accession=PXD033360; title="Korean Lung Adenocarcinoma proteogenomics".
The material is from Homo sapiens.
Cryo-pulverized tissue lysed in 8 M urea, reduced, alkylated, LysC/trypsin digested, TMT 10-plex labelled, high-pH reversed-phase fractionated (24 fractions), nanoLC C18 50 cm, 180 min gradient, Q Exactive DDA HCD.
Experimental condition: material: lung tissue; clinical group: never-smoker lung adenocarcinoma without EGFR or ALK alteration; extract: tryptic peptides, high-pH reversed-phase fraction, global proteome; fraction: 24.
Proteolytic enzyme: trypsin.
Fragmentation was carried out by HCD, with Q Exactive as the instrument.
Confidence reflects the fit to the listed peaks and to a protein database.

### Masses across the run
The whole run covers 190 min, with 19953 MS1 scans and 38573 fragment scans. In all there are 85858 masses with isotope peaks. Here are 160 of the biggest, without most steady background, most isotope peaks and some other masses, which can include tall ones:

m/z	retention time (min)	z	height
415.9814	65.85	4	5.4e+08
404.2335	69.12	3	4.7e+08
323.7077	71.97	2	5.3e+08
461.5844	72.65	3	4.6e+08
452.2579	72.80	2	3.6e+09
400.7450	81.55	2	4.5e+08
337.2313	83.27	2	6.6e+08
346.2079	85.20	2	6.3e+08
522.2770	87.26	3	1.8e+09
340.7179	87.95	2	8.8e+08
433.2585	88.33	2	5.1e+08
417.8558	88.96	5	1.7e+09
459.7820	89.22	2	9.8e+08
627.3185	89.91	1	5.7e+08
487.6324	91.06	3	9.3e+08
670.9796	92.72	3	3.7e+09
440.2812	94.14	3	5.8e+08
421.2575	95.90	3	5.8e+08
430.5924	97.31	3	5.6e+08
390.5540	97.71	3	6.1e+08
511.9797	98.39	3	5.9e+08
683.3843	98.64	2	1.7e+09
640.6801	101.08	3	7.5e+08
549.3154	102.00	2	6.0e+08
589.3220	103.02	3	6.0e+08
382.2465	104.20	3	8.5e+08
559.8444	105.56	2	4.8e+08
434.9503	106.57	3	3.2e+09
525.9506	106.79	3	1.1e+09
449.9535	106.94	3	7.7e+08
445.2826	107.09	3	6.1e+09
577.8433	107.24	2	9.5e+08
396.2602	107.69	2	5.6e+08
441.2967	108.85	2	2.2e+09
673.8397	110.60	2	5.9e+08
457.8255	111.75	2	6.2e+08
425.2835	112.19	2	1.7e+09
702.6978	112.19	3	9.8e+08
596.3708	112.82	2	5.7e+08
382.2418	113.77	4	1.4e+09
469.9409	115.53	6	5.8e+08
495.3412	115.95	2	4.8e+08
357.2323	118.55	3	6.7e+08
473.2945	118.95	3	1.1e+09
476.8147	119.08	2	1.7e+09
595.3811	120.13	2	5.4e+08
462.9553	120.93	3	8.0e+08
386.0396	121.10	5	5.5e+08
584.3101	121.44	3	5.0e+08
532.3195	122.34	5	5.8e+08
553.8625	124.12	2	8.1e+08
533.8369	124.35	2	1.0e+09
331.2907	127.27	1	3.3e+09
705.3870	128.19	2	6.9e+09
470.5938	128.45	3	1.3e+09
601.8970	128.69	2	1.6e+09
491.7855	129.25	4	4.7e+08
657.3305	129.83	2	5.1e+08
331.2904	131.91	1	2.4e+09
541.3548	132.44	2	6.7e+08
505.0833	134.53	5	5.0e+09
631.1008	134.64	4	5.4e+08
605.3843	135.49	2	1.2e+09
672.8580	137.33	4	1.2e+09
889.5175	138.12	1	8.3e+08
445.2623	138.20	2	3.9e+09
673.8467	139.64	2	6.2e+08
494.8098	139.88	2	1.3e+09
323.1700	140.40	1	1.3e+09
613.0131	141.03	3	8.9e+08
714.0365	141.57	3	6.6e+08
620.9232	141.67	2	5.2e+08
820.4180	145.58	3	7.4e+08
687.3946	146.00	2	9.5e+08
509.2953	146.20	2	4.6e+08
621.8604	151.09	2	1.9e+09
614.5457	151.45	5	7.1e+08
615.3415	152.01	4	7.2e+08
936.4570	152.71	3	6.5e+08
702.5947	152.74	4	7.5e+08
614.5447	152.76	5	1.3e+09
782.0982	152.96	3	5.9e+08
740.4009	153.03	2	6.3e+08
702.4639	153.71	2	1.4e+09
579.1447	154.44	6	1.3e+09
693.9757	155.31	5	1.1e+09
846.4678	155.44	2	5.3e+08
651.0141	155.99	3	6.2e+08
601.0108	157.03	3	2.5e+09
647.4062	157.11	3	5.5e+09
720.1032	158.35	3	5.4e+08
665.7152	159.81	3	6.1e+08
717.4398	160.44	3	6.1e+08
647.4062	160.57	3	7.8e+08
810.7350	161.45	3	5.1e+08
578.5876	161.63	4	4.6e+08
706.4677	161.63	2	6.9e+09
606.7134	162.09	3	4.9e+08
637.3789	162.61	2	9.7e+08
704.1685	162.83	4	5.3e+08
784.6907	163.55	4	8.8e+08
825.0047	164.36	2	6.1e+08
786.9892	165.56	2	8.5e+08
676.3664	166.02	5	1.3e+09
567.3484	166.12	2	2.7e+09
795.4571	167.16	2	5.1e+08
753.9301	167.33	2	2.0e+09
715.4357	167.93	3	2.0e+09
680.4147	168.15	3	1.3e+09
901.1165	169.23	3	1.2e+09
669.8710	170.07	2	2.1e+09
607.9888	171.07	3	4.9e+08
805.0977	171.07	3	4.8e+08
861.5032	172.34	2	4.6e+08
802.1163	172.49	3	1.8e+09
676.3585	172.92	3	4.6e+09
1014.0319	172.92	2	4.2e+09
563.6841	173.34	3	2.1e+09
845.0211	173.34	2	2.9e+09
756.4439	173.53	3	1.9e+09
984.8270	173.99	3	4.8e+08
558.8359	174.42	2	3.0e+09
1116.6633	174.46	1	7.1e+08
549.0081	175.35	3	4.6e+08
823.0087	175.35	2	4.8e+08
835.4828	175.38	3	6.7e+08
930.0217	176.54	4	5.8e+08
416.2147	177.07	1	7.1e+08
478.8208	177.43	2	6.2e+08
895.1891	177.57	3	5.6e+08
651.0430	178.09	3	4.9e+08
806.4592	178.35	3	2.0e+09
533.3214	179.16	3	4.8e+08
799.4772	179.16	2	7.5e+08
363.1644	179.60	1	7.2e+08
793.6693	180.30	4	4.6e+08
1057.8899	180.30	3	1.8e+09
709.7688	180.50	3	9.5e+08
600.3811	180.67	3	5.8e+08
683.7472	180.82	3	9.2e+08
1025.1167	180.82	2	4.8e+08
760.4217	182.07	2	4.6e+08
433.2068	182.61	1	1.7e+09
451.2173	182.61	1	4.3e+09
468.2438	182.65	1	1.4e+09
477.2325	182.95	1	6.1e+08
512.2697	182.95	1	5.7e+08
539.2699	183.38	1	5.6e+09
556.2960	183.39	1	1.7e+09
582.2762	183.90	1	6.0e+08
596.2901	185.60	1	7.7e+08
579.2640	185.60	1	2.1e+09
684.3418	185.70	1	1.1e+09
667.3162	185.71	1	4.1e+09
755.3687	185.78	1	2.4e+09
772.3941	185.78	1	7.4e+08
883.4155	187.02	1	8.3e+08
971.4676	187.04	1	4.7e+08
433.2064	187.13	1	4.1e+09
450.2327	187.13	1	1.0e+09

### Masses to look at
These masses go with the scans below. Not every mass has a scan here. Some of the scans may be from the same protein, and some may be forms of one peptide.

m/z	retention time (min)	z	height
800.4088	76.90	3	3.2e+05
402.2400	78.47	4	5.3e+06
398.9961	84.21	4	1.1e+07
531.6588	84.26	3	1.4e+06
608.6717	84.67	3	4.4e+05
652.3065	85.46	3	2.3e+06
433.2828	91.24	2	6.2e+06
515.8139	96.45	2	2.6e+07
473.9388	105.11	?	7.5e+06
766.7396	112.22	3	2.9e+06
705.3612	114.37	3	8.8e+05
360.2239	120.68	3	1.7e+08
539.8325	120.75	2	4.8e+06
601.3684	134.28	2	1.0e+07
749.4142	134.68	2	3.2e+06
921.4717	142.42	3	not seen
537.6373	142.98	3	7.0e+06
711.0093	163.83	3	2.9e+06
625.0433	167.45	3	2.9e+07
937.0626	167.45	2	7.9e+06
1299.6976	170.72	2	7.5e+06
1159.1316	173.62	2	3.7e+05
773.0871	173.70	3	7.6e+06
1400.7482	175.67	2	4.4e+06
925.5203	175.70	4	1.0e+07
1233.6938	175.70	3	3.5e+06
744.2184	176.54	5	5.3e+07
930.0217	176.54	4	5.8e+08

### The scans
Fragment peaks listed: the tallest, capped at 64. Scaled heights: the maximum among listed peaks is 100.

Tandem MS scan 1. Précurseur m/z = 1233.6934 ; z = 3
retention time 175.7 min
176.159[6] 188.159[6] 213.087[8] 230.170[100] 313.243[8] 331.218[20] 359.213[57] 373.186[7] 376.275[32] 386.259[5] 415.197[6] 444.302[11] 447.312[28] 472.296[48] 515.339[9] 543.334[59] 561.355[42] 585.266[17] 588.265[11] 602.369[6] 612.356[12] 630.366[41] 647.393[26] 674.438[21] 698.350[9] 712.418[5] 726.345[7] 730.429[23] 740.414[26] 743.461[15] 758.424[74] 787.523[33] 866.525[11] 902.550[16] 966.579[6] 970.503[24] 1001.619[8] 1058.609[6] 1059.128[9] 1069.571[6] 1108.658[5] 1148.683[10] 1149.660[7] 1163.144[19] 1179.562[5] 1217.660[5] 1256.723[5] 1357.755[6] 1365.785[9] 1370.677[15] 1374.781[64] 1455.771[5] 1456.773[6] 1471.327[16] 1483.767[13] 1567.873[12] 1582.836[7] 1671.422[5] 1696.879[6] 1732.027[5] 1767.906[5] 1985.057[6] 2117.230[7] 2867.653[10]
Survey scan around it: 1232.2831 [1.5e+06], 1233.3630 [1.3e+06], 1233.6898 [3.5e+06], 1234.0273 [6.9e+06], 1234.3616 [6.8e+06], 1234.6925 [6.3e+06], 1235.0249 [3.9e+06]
Peak labels: internal PD 213.087, intact tag 230.170, a1 331.218, b1 359.213, y1 376.275, internal D[-18.0106]GFL 415.197, a2 444.302, y2 447.312, b2 472.296, a3 515.339, b3 543.334, y3 561.355, internal PEFVD 588.265, a4 602.369, b4-H2O 612.356, b4 630.366, y4 674.438, a5 730.429, b5-H2O 740.414, b5 758.424, y5 787.523, y11^2+ 866.525, y6 902.550, y13^2+ 966.579, b7 970.503, y7 1001.619, y16^2+ 1059.128, b8 1069.571, y17^2+ 1108.658, y8 1148.683, b19^2+ 1163.144, y10-NH3 1357.755, b11 1370.677, y10 1374.781, a12 1455.771, b24^2+ 1456.773, y24^2+ 1471.327, b12 1483.767, b13 1582.836, b15 1696.879, y11 1732.027, b16 1767.906, y16 2117.230
Top hit: [+229.1629]-ELASQPDVD[-18.0106]GFLVGGASLK[+229.1629]PEFVDIINAK[+229.1629]
Probability: 0.85
Could also be: none
From: Triosephosphate isomerase (TPI1, P60174)

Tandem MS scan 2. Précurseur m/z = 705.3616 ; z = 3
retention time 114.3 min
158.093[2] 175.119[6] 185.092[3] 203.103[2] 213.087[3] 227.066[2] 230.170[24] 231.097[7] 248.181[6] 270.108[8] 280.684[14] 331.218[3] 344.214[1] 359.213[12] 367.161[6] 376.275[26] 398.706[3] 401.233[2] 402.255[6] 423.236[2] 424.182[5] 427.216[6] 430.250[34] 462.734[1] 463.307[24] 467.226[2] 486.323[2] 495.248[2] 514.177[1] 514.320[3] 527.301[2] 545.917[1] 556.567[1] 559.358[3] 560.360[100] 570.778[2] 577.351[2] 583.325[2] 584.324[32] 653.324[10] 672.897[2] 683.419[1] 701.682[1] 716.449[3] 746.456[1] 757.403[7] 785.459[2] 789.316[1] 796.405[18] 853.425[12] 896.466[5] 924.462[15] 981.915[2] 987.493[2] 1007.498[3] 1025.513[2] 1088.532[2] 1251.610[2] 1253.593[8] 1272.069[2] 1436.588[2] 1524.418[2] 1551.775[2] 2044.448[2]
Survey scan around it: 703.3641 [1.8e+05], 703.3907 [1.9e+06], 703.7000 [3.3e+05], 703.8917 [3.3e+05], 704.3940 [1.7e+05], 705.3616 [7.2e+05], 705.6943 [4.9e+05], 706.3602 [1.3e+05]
Peak labels: internal PS 185.092, internal TE-CO 203.103, internal PN[+0.9840] 213.087, intact tag 230.170, internal TE 231.097, internal GPN[+0.9840] 270.108, y3^2+ 280.684, a1 331.218, b1 359.213, internal PGPN[+0.9840] 367.161, y1 376.275, a2 402.255, internal PGPN[+0.9840]G 424.182, b2 430.250, y2 463.307, b3 527.301, y3 560.360, b4 584.324, y5 716.449, b6 796.405, b7 853.425, a8 896.466, b8 924.462, b9-H2O 1007.498, b9 1025.513
Top hit: [+229.1629]-EAPGPN[+0.9840]GATEEDGVPSK[+229.1629]
Probability: 0.98
Could also be: none
From: Choline-phosphate cytidylyltransferase A (PCYT1A, P49585)

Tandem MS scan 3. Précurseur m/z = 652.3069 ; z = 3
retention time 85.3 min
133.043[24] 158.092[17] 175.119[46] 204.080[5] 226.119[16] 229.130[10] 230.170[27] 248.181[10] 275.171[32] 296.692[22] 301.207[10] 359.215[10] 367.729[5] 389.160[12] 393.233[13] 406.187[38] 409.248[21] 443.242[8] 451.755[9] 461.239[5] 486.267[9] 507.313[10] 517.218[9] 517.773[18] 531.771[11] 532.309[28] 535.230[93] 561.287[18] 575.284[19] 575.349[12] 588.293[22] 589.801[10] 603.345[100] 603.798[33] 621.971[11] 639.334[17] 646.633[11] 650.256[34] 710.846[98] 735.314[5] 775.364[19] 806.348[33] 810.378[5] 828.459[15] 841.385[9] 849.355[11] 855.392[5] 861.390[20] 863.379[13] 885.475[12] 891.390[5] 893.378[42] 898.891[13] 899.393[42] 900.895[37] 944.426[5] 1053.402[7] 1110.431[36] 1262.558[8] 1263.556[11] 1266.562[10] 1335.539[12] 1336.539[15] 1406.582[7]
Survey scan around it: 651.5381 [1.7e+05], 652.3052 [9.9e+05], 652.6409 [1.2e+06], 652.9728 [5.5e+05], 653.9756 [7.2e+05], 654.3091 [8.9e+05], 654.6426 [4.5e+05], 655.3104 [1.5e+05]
Peak labels: immonium C(cam) 133.043, y1-NH3 158.092, y1 175.119, internal PQ 226.119, y2-NH3 229.130, intact tag 230.170, b2^2+ 275.171, b4^2+ 359.215, y3-NH3 389.160, b1 393.233, y3 406.187, b6-NH3^2+ 443.242, b6^2+ 451.755, y4-H2O 517.218, b7^2+ 531.771, b2-NH3 532.309, y4 535.230, b8^2+ 575.284, b3-NH3 603.345, b9^2+ 603.798, prec-NH3^3+ 646.633, y5 650.256, b11^2+ 710.846, b12^2+ 775.364, y7 806.348, b5-NH3 828.459, b6-NH3 885.475, y8 893.378, y9 1053.402, y10 1110.431, y12 1335.539, y12 iso1 1336.539, y13 1406.582
Top hit: [+229.1629]-YRAPQGC[+57.0215]SGVDEC[+57.0215]AR
Probability: 0.99
Could also be: none
From: Pre-B-cell leukemia transcription factor-interacting protein 1 (PBXIP1, Q96AQ6)

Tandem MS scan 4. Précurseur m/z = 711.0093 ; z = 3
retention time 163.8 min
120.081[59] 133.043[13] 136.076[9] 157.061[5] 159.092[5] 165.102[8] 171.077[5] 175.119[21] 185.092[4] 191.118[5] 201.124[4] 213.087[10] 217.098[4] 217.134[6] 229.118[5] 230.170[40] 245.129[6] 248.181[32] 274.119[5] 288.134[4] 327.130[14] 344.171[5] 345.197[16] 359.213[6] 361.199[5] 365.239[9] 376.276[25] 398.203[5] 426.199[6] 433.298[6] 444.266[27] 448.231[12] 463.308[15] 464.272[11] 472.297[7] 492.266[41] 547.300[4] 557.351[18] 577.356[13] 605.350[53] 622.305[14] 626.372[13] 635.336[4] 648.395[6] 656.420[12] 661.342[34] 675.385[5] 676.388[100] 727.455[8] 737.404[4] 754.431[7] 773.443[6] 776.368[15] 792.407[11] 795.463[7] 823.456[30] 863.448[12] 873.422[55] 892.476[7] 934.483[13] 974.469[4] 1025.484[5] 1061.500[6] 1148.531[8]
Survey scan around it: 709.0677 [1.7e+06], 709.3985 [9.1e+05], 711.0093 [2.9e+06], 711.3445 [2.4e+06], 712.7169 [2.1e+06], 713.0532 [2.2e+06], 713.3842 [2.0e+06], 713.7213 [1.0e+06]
Peak labels: immonium F 120.081, immonium C(cam) 133.043, immonium W 159.092, y1 175.119, internal PD-CO 185.092, internal PD 213.087, intact tag 230.170, internal SW 274.119, internal PDN 327.130, y2-NH3 344.171, b1 345.197, y2 361.199, internal PDNV 426.199, y3 448.231, a2 464.272, b2 492.266, y4 547.300, a3 577.356, b3 605.350, a4 648.395, y5 661.342, b4 676.388, y6 776.368, a5 795.463, b5 823.456, y7 873.422, y8 974.469, y9 1061.500, y10 1148.531
Top hit: [+229.1629]-DFIAFC[+57.0215]SSTPDNVSWR
Probability: 0.99
Could also be: none
From: Caspase-1 (CASP1, P29466)

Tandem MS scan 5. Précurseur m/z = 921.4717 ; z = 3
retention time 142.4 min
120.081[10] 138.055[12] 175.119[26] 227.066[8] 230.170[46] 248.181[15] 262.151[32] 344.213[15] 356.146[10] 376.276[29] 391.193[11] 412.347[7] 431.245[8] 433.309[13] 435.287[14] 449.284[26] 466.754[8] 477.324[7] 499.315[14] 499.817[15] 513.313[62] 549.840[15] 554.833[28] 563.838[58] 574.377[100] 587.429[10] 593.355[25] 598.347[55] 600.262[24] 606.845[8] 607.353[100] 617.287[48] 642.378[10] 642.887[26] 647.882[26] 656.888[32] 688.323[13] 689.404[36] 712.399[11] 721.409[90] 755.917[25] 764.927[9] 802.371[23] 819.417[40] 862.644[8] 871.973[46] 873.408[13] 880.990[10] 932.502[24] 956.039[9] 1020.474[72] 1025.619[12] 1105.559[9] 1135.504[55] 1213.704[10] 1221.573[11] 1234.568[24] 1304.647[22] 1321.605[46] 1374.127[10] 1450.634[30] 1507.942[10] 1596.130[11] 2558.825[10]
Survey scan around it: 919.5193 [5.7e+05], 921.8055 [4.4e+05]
Peak labels: immonium F 120.081, y1 175.119, intact tag 230.170, y2 262.151, internal PEE 356.146, y3 391.193, b3^2+ 449.284, b4^2+ 513.313, b5-H2O^2+ 554.833, b5^2+ 563.838, b1 587.429, b6-H2O^2+ 598.347, y5-NH3 600.262, b6^2+ 607.353, y5 617.287, b7-H2O^2+ 647.882, b7^2+ 656.888, y6 688.323, b8-H2O^2+ 712.399, b8^2+ 721.409, b9-H2O^2+ 755.917, b9^2+ 764.927, y7 802.371, b11^2+ 871.973, y8 873.408, y9 1020.474, b4 1025.619, y10 1135.504, b6 1213.704, y11 1234.568, y12 1321.605, y13 1450.634
Top hit: [+229.1629]-K[+229.1629]FYQTSVESVDFANAPEESR
Probability: 0.99
Could also be: none
From: Serpin B3 (SERPINB3, P29508)

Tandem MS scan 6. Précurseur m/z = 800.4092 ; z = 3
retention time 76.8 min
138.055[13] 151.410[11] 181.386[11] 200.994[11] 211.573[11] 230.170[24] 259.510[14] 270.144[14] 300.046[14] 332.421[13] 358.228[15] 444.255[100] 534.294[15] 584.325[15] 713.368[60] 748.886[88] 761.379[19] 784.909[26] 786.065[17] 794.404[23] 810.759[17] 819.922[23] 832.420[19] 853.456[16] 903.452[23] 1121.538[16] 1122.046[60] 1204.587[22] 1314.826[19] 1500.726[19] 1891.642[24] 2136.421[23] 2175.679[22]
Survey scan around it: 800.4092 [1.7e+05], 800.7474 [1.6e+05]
Peak labels: intact tag 230.170, internal PAT 270.144, b1 358.228, y4 444.255, b7^2+ 534.294, b10^2+ 713.368, b11^2+ 748.886, y7 761.379, prec-H2O^3+ 794.404, b13^2+ 819.922, y8 832.420, y9 903.452, y12 1204.587, y15 1500.726
Top hit: [+229.1629]-QQQREPAQTEAAASTEPATR
Probability: 0.90
Could also be: none
From: ATP-dependent RNA helicase DDX51 (DDX51, Q8N8A6)

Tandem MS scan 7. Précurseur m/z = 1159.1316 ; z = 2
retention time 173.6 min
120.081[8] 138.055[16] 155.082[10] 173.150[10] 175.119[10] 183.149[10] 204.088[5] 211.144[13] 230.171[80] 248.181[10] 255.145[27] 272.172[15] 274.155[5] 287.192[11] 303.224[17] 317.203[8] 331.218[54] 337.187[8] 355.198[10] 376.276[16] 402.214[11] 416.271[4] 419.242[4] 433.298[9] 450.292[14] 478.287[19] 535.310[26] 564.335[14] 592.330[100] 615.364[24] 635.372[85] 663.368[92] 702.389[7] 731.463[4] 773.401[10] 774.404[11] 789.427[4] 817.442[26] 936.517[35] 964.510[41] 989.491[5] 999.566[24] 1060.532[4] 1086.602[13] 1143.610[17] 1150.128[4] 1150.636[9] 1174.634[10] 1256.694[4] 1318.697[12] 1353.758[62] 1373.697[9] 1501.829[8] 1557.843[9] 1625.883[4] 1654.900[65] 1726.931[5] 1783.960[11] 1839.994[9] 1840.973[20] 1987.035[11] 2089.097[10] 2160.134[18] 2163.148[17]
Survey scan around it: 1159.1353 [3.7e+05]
Peak labels: immonium F 120.081, internal PG 155.082, y1 175.119, internal PL-CO 183.149, internal PL 211.144, intact tag 230.171, y2-NH3 255.145, y2 272.172, a1 303.224, b1 331.218, internal PLGS 355.198, y3-NH3 402.214, y3 419.242, a2 450.292, b2 478.287, b3 535.310, a4 564.335, b4 592.330, y5 615.364, a5 635.372, b5 663.368, y6 702.389, y7 789.427, b7 817.442, a8 936.517, b8 964.510, y9 999.566, y10 1086.602, y11 1143.610, prec-H2O^2+ 1150.128, prec-H2O^2+ iso1 1150.636, b10 1174.634, y12 1256.694, b12 1318.697, y13 1353.758, y15 1557.843, y16 1654.900, y19 1839.994, y20 1987.035
Top hit: [+229.1629]-TFGGAPGFPLGSPLSSPVFPR
Probability: 0.99
Could also be: none
From: Desmin (DES, P17661)

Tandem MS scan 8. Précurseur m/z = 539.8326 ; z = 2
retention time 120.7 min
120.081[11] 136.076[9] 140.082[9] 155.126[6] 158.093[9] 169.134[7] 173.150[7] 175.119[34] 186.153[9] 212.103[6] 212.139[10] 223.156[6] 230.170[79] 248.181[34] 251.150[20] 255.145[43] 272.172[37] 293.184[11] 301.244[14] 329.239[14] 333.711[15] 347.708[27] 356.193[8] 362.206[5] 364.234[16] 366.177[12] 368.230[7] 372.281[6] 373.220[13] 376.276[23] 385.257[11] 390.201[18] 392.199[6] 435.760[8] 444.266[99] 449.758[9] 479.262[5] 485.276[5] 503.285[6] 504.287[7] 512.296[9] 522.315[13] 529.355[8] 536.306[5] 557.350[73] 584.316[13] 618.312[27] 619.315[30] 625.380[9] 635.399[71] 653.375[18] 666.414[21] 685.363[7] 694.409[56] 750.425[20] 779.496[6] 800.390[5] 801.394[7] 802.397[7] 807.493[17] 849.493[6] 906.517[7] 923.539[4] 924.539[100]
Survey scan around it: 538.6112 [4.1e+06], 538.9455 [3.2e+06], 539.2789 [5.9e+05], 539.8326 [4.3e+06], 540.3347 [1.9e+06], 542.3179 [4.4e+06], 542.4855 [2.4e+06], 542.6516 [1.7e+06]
Peak labels: y1-NH3 158.093, y1 175.119, internal LH-CO 223.156, intact tag 230.170, internal LH 251.150, y2-NH3 255.145, y2 272.172, a1 301.244, b1 329.239, b4^2+ 347.708, internal LHL 364.234, internal DLH 366.177, y3-NH3 368.230, y3 385.257, b2 444.266, internal DLHL 479.262, y4 522.315, a3 529.355, b3 557.350, y5 635.399, a4 666.414, b4 694.409, y6 750.425, a5 779.496, b5 807.493
Top hit: [+229.1629]-VDLHLPR
Probability: 0.99
Could also be: none
From: Serpin B3 (SERPINB3, P29508) (or a close relative)
Looks chimeric with: [+229.1629]-C[+57.0215]LDPVDTPNPTR [z=3] - y3 373.220, b2 503.285, y5 584.316, b3 618.312, y6 685.363, y7 800.390

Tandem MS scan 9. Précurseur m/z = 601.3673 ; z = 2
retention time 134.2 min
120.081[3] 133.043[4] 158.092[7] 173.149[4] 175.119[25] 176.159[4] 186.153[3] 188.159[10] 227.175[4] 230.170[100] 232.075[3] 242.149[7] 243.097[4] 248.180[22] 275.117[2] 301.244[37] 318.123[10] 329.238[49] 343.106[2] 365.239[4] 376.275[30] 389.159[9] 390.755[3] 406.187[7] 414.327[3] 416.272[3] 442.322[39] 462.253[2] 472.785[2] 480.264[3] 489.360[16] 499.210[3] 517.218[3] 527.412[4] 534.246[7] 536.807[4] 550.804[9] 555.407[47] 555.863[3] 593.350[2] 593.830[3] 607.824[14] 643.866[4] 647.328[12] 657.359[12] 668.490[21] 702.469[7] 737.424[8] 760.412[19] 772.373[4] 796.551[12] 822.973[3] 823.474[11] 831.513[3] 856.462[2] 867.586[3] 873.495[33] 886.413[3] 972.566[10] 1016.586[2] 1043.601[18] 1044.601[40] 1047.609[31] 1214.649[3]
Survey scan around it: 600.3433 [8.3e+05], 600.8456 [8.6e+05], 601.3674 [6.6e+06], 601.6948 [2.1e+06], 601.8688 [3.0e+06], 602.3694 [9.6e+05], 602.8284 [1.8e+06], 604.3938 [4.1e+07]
Peak labels: immonium C(cam) 133.043, y1-NH3 158.092, y1 175.119, internal II 227.175, intact tag 230.170, internal AC[+57.0215] 232.075, internal IQ 242.149, a1 301.244, y2-NH3 318.123, b1 329.238, y3-NH3 389.159, y3 406.187, a2 414.327, b2 442.322, y4-NH3 517.218, a3 527.412, y4 534.246, b3 555.407, y5 647.328, b4 668.490, y6 760.412, b5 796.551, b6 867.586, y7 873.495
Top hit: [+229.1629]-VIIIQAC[+57.0215]R
Probability: 0.99
Could also be: none
From: Caspase-1 (CASP1, P29466)

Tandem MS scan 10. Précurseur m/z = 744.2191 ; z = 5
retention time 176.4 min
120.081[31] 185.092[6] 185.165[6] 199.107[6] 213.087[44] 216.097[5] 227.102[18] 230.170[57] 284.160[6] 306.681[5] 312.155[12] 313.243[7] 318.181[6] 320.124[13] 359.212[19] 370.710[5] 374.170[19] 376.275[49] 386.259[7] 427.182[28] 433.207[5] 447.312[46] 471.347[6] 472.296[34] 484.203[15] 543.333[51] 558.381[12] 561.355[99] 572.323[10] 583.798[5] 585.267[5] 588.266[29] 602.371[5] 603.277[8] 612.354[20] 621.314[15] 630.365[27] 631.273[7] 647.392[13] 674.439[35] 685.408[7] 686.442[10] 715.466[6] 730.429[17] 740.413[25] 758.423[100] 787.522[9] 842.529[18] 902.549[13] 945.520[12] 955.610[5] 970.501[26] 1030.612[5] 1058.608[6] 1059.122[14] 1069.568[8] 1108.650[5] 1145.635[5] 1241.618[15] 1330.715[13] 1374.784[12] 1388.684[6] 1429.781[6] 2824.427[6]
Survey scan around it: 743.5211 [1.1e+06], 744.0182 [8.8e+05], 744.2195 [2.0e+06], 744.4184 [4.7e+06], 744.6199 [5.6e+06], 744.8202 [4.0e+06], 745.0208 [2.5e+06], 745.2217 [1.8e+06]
Compared with scan 1, the neutral mass is about 18.00 Da heavier. The peaks in common include scan 1's y2, y3, y4, y5, y6, y10, y16^2+ and y17^2+. Moved by the same mass: scan 1's b11 to 1388.684.
Peak labels: immonium F 120.081, internal PD-CO 185.092, internal PE-CO 199.107, internal PD 213.087, internal SQ 216.097, internal PE 227.102, intact tag 230.170, internal PDV 312.155, internal GFL 318.181, internal DGF 320.124, b1 359.212, internal PEF 374.170, y1 376.275, internal PDVD 427.182, internal DGFL 433.207, y2 447.312, internal LK[+229.1629] 471.347, b2 472.296, internal PDVDG 484.203, b3 543.333, internal SLK[+229.1629] 558.381, y3 561.355, internal PEFVD 588.266, a4 602.371, b4-H2O 612.354, b4 630.365, internal PDVDGF 631.273, y4 674.439, a5 730.429, b5-H2O 740.413, b5 758.423, y5 787.522, y6 902.549, b7 970.501, y15^2+ 1030.612, y16^2+ 1059.122, b8 1069.568, y17^2+ 1108.650, b10 1241.618, y10 1374.784, b11 1388.684
Top hit: [+229.1629]-ELASQPDVDGFLVGGASLK[+229.1629]PEFVDIINAK[+229.1629]
Probability: 0.99
Could also be: none
From: Triosephosphate isomerase (TPI1, P60174)

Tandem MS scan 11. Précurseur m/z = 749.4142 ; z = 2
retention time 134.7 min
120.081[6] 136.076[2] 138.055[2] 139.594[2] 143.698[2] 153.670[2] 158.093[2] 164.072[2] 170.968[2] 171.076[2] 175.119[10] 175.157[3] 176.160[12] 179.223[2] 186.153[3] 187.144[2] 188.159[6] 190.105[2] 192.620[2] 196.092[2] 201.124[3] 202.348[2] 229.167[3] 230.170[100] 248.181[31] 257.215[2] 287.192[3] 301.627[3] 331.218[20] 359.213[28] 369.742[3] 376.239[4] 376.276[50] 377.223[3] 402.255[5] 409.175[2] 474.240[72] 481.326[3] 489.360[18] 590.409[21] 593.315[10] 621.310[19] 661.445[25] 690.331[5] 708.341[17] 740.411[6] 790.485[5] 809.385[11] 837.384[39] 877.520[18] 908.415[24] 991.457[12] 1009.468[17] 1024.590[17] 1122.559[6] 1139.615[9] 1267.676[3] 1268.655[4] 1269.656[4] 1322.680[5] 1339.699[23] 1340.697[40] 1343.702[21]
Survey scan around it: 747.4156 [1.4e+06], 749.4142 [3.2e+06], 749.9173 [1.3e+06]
Peak labels: immonium F 120.081, intact tag 230.170, a1 331.218, b1 359.213, y1 376.276, b2 474.240, y2 489.360, y3 590.409, a3 593.315, b3 621.310, y4 661.445, b4-H2O 690.331, b4 708.341, prec-H2O^2+ 740.411, y5 790.485, a5 809.385, b5 837.384, y6 877.520, b6 908.415, b7-H2O 991.457, b7 1009.468, y7 1024.590, b8 1122.559, y8 1139.615
Top hit: [+229.1629]-EDFSEATLK[+229.1629]
Probability: 0.99
Could also be: none
From: Quinone oxidoreductase PIG3 (TP53I3, Q53FA7)

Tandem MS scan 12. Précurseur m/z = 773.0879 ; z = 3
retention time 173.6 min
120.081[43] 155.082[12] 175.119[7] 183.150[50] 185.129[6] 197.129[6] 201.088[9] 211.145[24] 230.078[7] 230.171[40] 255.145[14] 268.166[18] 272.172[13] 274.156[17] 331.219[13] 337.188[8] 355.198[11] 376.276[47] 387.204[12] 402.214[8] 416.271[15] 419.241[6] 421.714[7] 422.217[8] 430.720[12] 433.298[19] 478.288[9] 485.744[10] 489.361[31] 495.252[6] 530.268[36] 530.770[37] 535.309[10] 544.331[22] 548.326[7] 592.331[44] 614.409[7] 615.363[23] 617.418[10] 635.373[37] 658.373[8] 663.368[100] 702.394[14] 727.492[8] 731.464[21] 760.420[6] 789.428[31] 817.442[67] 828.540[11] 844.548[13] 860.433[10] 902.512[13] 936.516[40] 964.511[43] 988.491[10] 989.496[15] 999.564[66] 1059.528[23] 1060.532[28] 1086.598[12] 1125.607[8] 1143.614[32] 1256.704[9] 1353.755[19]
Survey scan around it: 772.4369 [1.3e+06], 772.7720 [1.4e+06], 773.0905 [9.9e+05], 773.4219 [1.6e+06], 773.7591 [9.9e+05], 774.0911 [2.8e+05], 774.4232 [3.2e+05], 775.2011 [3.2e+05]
The same neutral mass as scan 7, at another charge and at about the same time. Recurring here: that scan's y5, y6, y7, y9, y10, y11, y12 and y13.
Peak labels: immonium F 120.081, internal PG 155.082, y1 175.119, internal PL-CO 183.150, internal PV 197.129, internal PL 211.145, intact tag 230.171, y2-NH3 255.145, internal PLG 268.166, y2 272.172, b1 331.219, internal PLGS 355.198, y3-NH3 402.214, y3 419.241, b2 478.288, b3 535.309, b4 592.331, y5 615.363, a5 635.373, b5 663.368, y6 702.394, b6 760.420, y7 789.428, b7 817.442, y8 902.512, a8 936.516, b8 964.511, y9 999.564, y10 1086.598, y11-H2O 1125.607, y11 1143.614, y12 1256.704, y13 1353.755
Top hit: [+229.1629]-TFGGAPGFPLGSPLSSPVFPR
Probability: 0.99
Could also be: none
From: Desmin (DES, P17661)

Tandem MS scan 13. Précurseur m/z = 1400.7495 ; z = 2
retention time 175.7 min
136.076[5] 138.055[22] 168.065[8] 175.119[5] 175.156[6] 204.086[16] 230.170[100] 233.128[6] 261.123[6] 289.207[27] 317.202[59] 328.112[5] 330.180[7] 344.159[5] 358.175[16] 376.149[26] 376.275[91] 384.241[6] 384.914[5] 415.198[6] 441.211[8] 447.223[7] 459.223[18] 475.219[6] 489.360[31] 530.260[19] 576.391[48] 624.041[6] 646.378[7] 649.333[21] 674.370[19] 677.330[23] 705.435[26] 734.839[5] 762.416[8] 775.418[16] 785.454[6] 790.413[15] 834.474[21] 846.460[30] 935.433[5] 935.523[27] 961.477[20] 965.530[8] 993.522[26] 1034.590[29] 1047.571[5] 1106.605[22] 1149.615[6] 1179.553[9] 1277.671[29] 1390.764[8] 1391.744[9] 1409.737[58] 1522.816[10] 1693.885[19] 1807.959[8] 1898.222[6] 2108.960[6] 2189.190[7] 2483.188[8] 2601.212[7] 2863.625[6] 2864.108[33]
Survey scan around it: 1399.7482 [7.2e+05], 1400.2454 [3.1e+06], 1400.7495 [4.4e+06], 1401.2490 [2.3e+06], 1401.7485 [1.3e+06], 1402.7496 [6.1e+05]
Peak labels: immonium Y 136.076, intact tag 230.170, internal PY-CO 233.128, internal PY 261.123, a1 289.207, b1 317.202, internal PPY 358.175, internal PYD 376.149, y1 376.275, internal PPYT 459.223, internal PYDV 475.219, y2 489.360, internal PPYTA 530.260, y3 576.391, a4 646.378, b4 674.370, internal PPYTAF 677.330, y4 705.435, b5 775.418, y5 834.474, b6 846.460, y6 935.523, a7 965.530, b7 993.522, y7 1034.590, b8 1106.605, y8 1149.615, b10 1277.671, b11 1390.764, y10 1409.737, y11 1522.816, y13 1693.885
Top hit: [+229.1629]-SPPYTAFLGNLPYDVTEESIK[+229.1629] selected as M+1
Probability: 0.99
Could also be: none
From: Eukaryotic translation initiation factor 4B (EIF4B, P23588)

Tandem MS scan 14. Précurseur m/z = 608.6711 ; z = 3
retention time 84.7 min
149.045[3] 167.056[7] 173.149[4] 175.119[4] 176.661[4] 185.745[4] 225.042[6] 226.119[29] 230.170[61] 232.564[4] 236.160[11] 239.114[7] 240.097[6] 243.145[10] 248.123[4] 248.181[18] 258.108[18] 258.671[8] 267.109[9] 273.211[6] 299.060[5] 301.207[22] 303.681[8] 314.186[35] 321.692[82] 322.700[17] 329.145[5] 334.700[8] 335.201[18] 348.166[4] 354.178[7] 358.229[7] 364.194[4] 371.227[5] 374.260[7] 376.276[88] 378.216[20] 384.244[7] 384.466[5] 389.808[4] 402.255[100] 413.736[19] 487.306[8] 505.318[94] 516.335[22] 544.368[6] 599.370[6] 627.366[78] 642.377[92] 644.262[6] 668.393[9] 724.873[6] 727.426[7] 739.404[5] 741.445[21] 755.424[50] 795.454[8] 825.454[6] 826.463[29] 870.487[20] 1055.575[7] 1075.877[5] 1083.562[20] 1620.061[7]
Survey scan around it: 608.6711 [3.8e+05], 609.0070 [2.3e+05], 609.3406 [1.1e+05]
Peak labels: internal PQ 226.119, intact tag 230.170, internal HE-CO 239.114, internal QE-H2O 240.097, internal QE 258.108, internal HE 267.109, a1 273.211, b1 301.207, y3^2+ 321.692, internal AQE 329.145, internal PQQ 354.178, y4^2+ 371.227, a2 374.260, y1 376.276, b2-H2O 384.244, b2 402.255, y2-H2O 487.306, y2 505.318, a4 599.370, b4 627.366, y3 642.377, b11^2+ 724.873, a5 727.426, y4 741.445, b5 755.424, b6 826.463, y5 870.487, b8 1083.562
Top hit: [+229.1629]-ATPQQAQEVHEK[+229.1629]
Probability: 0.99
Could also be: none
From: Triosephosphate isomerase (TPI1, P60174)

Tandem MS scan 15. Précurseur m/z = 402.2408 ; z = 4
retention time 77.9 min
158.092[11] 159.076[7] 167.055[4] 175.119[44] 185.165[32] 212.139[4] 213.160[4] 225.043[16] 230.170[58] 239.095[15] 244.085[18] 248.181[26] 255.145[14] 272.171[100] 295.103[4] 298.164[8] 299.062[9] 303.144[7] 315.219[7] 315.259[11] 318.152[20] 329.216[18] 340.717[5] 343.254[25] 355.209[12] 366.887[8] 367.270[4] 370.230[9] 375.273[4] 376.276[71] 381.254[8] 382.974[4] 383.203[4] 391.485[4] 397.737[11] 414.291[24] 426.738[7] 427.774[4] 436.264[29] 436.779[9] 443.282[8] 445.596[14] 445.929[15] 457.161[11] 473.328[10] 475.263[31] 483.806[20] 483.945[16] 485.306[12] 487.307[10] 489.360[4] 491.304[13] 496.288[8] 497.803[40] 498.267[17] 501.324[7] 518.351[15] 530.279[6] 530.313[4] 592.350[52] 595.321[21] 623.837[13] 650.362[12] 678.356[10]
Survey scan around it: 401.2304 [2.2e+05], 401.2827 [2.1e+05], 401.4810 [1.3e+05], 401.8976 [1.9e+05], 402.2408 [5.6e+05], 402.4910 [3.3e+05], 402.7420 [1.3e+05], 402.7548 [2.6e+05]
Peak labels: y1-NH3 158.092, internal AS 159.076, y1 175.119, intact tag 230.170, y2-NH3 255.145, y2 272.171, y5^2+ 298.164, a1 315.259, b4^2+ 329.216, b1 343.254, internal RPT 355.209, b8^3+ 370.230, y3-H2O 383.203, prec-H2O^4+ 397.737, b2 414.291, y7^2+ 426.738, b10^3+ 445.596, b10^3+ iso1 445.929, a3 473.328, y8^2+ 475.263, b7-NH3^2+ 497.803, y4 498.267, b3 501.324, y5 595.321, y11-NH3^2+ 623.837, internal PTRPPE 678.356
Top hit: [+229.1629]-LASRPTRPPEPR
Probability: 0.99
Could also be: none
From: La-related protein 1 (LARP1, Q6PKG0)

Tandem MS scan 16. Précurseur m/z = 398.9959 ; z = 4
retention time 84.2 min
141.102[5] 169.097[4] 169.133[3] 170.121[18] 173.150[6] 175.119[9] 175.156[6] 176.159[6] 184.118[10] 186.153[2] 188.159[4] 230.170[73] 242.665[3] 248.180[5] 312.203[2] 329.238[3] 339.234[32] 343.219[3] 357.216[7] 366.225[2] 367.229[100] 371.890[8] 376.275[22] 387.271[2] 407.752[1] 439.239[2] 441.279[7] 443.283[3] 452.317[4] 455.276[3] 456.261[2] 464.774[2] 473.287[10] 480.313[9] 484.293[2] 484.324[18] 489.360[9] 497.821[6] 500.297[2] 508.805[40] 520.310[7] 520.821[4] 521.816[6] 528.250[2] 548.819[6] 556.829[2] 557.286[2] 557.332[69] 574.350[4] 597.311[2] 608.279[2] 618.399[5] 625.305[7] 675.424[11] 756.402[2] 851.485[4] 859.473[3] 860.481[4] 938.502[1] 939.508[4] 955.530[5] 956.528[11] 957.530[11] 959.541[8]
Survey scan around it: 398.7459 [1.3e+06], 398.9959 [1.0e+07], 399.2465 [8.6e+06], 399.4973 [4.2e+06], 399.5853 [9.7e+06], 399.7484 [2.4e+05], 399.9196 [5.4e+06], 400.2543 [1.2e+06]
Peak labels: internal PA-CO 141.102, internal PA 169.097, b1^2+ 184.118, intact tag 230.170, a1 339.234, b1 367.229, y8^3+ 371.890, y1 376.275, y5-NH3^2+ 407.752, internal PANR 439.239, a2 452.317, y6-NH3^2+ 464.774, y6^2+ 473.287, b2 480.313, y2 489.360, y7-NH3^2+ 500.297, y7^2+ 508.805, y8-NH3^2+ 548.819, y8^2+ 557.332, y3 618.399, internal PANRGE 625.305, y4 675.424
Top hit: [+229.1629]-HIPANRGEIK[+229.1629]
Probability: 0.99
Could also be: none
From: La-related protein 1 (LARP1, Q6PKG0)

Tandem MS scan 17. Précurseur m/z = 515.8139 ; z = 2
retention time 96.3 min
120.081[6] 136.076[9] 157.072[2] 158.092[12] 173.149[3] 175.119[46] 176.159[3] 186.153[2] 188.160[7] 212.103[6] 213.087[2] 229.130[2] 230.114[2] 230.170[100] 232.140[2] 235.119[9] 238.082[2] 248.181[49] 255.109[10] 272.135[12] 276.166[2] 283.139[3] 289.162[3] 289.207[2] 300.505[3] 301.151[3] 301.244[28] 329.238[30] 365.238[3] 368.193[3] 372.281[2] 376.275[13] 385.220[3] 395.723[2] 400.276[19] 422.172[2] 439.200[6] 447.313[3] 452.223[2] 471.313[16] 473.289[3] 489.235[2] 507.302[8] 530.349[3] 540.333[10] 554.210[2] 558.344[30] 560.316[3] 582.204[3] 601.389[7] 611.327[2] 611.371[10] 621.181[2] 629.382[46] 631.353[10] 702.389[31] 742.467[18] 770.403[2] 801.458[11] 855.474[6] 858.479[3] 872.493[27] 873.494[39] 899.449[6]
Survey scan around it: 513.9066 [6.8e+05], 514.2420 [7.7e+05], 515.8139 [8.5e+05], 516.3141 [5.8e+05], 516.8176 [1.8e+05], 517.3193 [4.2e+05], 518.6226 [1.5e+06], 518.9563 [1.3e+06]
Peak labels: y1-NH3 158.092, y1 175.119, internal AAS-H2O 212.103, internal AAS 230.114, intact tag 230.170, y2-NH3 272.135, y2 289.162, internal AASA 301.151, a1 301.244, b1 329.238, a2 372.281, y3-NH3 385.220, b2 400.276, b3 471.313, prec-NH3^2+ 507.302, a4 530.349, b4-H2O 540.333, b4 558.344, y5 560.316, a5 601.389, b5-H2O 611.371, b5 629.382, y6 631.353, y7 702.389, b6 742.467
Top hit: [+229.1629]-VAASALNR
Probability: 0.99
Could also be: none
From: Quinone oxidoreductase PIG3 (TP53I3, Q53FA7)

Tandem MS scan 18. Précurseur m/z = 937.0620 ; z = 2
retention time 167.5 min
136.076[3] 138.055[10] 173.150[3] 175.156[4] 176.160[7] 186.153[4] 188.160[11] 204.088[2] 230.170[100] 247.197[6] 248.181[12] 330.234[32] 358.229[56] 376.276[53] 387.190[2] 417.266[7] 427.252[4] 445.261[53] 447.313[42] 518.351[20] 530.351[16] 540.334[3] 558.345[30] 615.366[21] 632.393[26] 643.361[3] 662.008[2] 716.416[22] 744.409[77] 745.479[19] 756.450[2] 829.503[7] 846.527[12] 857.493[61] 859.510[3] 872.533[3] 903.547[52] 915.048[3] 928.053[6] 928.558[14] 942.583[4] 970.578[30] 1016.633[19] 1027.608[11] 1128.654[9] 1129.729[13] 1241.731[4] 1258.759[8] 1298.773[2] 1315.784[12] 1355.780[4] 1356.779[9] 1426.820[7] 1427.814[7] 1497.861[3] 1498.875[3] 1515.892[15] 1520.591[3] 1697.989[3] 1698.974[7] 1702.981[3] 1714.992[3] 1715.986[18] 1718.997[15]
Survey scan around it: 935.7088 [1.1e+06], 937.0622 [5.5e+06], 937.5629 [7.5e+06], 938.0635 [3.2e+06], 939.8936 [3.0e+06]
Peak labels: intact tag 230.170, a1 330.234, b1 358.229, y1 376.276, internal SLGE 387.190, a2 417.266, b2-H2O 427.252, b2 445.261, y2 447.313, y3 518.351, a3 530.351, b3-H2O 540.334, b3 558.345, b4 615.366, y4 632.393, a5 716.416, b5 744.409, y5 745.479, y6-NH3 829.503, y6 846.527, b6 857.493, y7 903.547, prec-H2O^2+ 928.053, prec-NH3^2+ 928.558, a7 942.583, b7 970.578, y8 1016.633, b8 1027.608, b9 1128.654, b10 1241.731, y10 1258.759, y11 1315.784, b11 1355.780, b12 1426.820, b12 iso1 1427.814, b13 1497.861, y13-NH3 1498.875, y13 1515.892
Top hit: [+229.1629]-QSLGELIGTLNAAK[+229.1629]
Probability: 0.99
Could also be: none
From: Triosephosphate isomerase (TPI1, P60174)

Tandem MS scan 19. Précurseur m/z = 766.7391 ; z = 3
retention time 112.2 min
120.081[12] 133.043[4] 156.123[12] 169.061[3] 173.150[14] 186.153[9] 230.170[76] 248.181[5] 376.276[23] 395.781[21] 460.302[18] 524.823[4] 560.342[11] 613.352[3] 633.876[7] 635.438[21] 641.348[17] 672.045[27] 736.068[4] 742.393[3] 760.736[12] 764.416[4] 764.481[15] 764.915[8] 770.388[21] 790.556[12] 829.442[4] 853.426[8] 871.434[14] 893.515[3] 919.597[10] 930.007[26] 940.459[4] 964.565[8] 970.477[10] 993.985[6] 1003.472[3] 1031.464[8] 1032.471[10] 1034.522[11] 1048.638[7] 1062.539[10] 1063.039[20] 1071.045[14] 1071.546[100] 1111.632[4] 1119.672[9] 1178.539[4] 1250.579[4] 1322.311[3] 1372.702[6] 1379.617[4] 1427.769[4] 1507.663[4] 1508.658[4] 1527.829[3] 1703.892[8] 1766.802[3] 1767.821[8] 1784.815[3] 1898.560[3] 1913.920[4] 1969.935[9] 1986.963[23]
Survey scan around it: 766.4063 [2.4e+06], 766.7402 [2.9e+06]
Peak labels: nothing assigned
Top hit: unknown

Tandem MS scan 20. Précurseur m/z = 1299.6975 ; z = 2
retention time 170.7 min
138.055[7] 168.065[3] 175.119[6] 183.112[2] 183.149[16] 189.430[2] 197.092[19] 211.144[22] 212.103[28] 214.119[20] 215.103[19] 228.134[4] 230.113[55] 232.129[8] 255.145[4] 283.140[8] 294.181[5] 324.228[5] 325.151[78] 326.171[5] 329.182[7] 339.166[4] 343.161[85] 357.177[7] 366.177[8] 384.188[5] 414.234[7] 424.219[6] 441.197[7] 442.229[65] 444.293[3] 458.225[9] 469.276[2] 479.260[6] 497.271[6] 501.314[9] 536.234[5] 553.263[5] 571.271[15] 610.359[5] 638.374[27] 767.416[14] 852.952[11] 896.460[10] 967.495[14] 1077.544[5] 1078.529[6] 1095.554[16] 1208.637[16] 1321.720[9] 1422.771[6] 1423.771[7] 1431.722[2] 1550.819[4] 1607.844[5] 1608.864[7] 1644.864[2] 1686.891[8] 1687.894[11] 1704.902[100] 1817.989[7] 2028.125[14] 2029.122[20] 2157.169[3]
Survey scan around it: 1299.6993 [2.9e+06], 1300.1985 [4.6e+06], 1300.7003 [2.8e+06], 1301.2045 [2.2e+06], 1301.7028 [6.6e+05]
Peak labels: y1 175.119, internal PL-CO 183.149, b2-H2O 197.092, internal PL 211.144, internal PGG 212.103, b2 215.103, internal QV 228.134, internal TQ 230.113, internal PGGA 283.140, internal PLL 324.228, b3-H2O 325.151, internal VEP 326.171, internal TQV 329.182, internal QVE-H2O 339.166, b3 343.161, internal QVE 357.177, internal PGGAT 384.188, a4 414.234, b4-H2O 424.219, b4 442.229, y4 444.293, internal TQVE 458.225, internal PGGATL 497.271, y5 501.314, b5-H2O 553.263, b5 571.271, y6 638.374, y7 767.416, y17^2+ 852.952, y8 896.460, y9 967.495, y10-H2O 1077.544, y10-NH3 1078.529, y10 1095.554, y11 1208.637, y12 1321.720, y13 1422.771, y13 iso1 1423.771, y15 1550.819, y16 1607.844, y17-H2O 1686.891, y17-H2O iso1 1687.894, y17 1704.902, y18 1817.989, y20 2028.125, y20 iso1 2029.122, y21 2157.169
Top hit: [+42.0106]-ATQVEPLLPGGATLLQAEEHGGLVR
Probability: 0.99
Could also be: none
From: La-related protein 1 (LARP1, Q6PKG0)

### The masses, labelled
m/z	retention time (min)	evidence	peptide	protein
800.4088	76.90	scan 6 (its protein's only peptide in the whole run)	[+229.1629]-QQQREPAQTEAAASTEPATR	DDX51 (rests on one peptide)
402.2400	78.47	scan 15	[+229.1629]-LASRPTRPPEPR	LARP1
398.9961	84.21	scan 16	[+229.1629]-HIPANRGEIK[+229.1629]	LARP1
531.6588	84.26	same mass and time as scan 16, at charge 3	[+229.1629]-HIPANRGEIK[+229.1629]	LARP1
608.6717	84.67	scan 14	[+229.1629]-ATPQQAQEVHEK[+229.1629]	TPI1
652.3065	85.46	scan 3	[+229.1629]-YRAPQGC[+57.0215]SGVDEC[+57.0215]AR	PBXIP1
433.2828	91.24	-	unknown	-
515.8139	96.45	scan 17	[+229.1629]-VAASALNR	TP53I3
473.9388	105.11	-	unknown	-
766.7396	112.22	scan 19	unknown	-
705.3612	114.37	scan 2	[+229.1629]-EAPGPN[+0.9840]GATEEDGVPSK[+229.1629]	PCYT1A
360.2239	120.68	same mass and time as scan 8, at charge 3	[+229.1629]-VDLHLPR	SERPINB3 (or a close relative)
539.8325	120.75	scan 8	[+229.1629]-VDLHLPR	SERPINB3 (or a close relative)
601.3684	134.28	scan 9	[+229.1629]-VIIIQAC[+57.0215]R	CASP1
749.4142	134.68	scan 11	[+229.1629]-EDFSEATLK[+229.1629]	TP53I3
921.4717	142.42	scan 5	[+229.1629]-K[+229.1629]FYQTSVESVDFANAPEESR	SERPINB3
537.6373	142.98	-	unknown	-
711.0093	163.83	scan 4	[+229.1629]-DFIAFC[+57.0215]SSTPDNVSWR	CASP1
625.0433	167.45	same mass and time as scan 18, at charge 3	[+229.1629]-QSLGELIGTLNAAK[+229.1629]	TPI1
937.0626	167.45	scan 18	[+229.1629]-QSLGELIGTLNAAK[+229.1629]	TPI1
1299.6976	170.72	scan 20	[+42.0106]-ATQVEPLLPGGATLLQAEEHGGLVR	LARP1
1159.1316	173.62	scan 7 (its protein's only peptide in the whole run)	[+229.1629]-TFGGAPGFPLGSPLSSPVFPR	DES (rests on one peptide)
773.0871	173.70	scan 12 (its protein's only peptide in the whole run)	[+229.1629]-TFGGAPGFPLGSPLSSPVFPR	DES (rests on one peptide)
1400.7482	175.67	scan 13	[+229.1629]-SPPYTAFLGNLPYDVTEESIK[+229.1629] selected as M+1	EIF4B
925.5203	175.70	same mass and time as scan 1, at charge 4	[+229.1629]-ELASQPDVD[-18.0106]GFLVGGASLK[+229.1629]PEFVDIINAK[+229.1629]	TPI1
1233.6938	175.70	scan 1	[+229.1629]-ELASQPDVD[-18.0106]GFLVGGASLK[+229.1629]PEFVDIINAK[+229.1629]	TPI1
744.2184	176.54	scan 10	[+229.1629]-ELASQPDVDGFLVGGASLK[+229.1629]PEFVDIINAK[+229.1629]	TPI1
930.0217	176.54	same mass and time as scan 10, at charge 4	[+229.1629]-ELASQPDVDGFLVGGASLK[+229.1629]PEFVDIINAK[+229.1629]	TPI1

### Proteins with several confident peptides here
- Scans 1, 10, 14 and 18: 3 peptides of Triosephosphate isomerase (TPI1, P60174). These scans cover residues 20-33, 177-188 and 220-248 of its 249 residues.
- Scans 4 and 9: 2 peptides of Caspase-1 (CASP1, P29466). These scans cover residues 279-286 and 326-341 of its 404 residues.
- Scans 5 and 8: 2 peptides of Serpin B3 (SERPINB3, P29508). These scans cover residues 125-144 and 280-286 of its 390 residues. 1 of the peptides could also come from a close relative.
- Scans 11 and 17: 2 peptides of Quinone oxidoreductase PIG3 (TP53I3, Q53FA7). These scans cover residues 34-41 and 195-203 of its 332 residues.
- Scans 15, 16 and 20: 3 peptides of La-related protein 1 (LARP1, Q6PKG0). These scans cover residues 2-26 and 268-289 of its 1096 residues.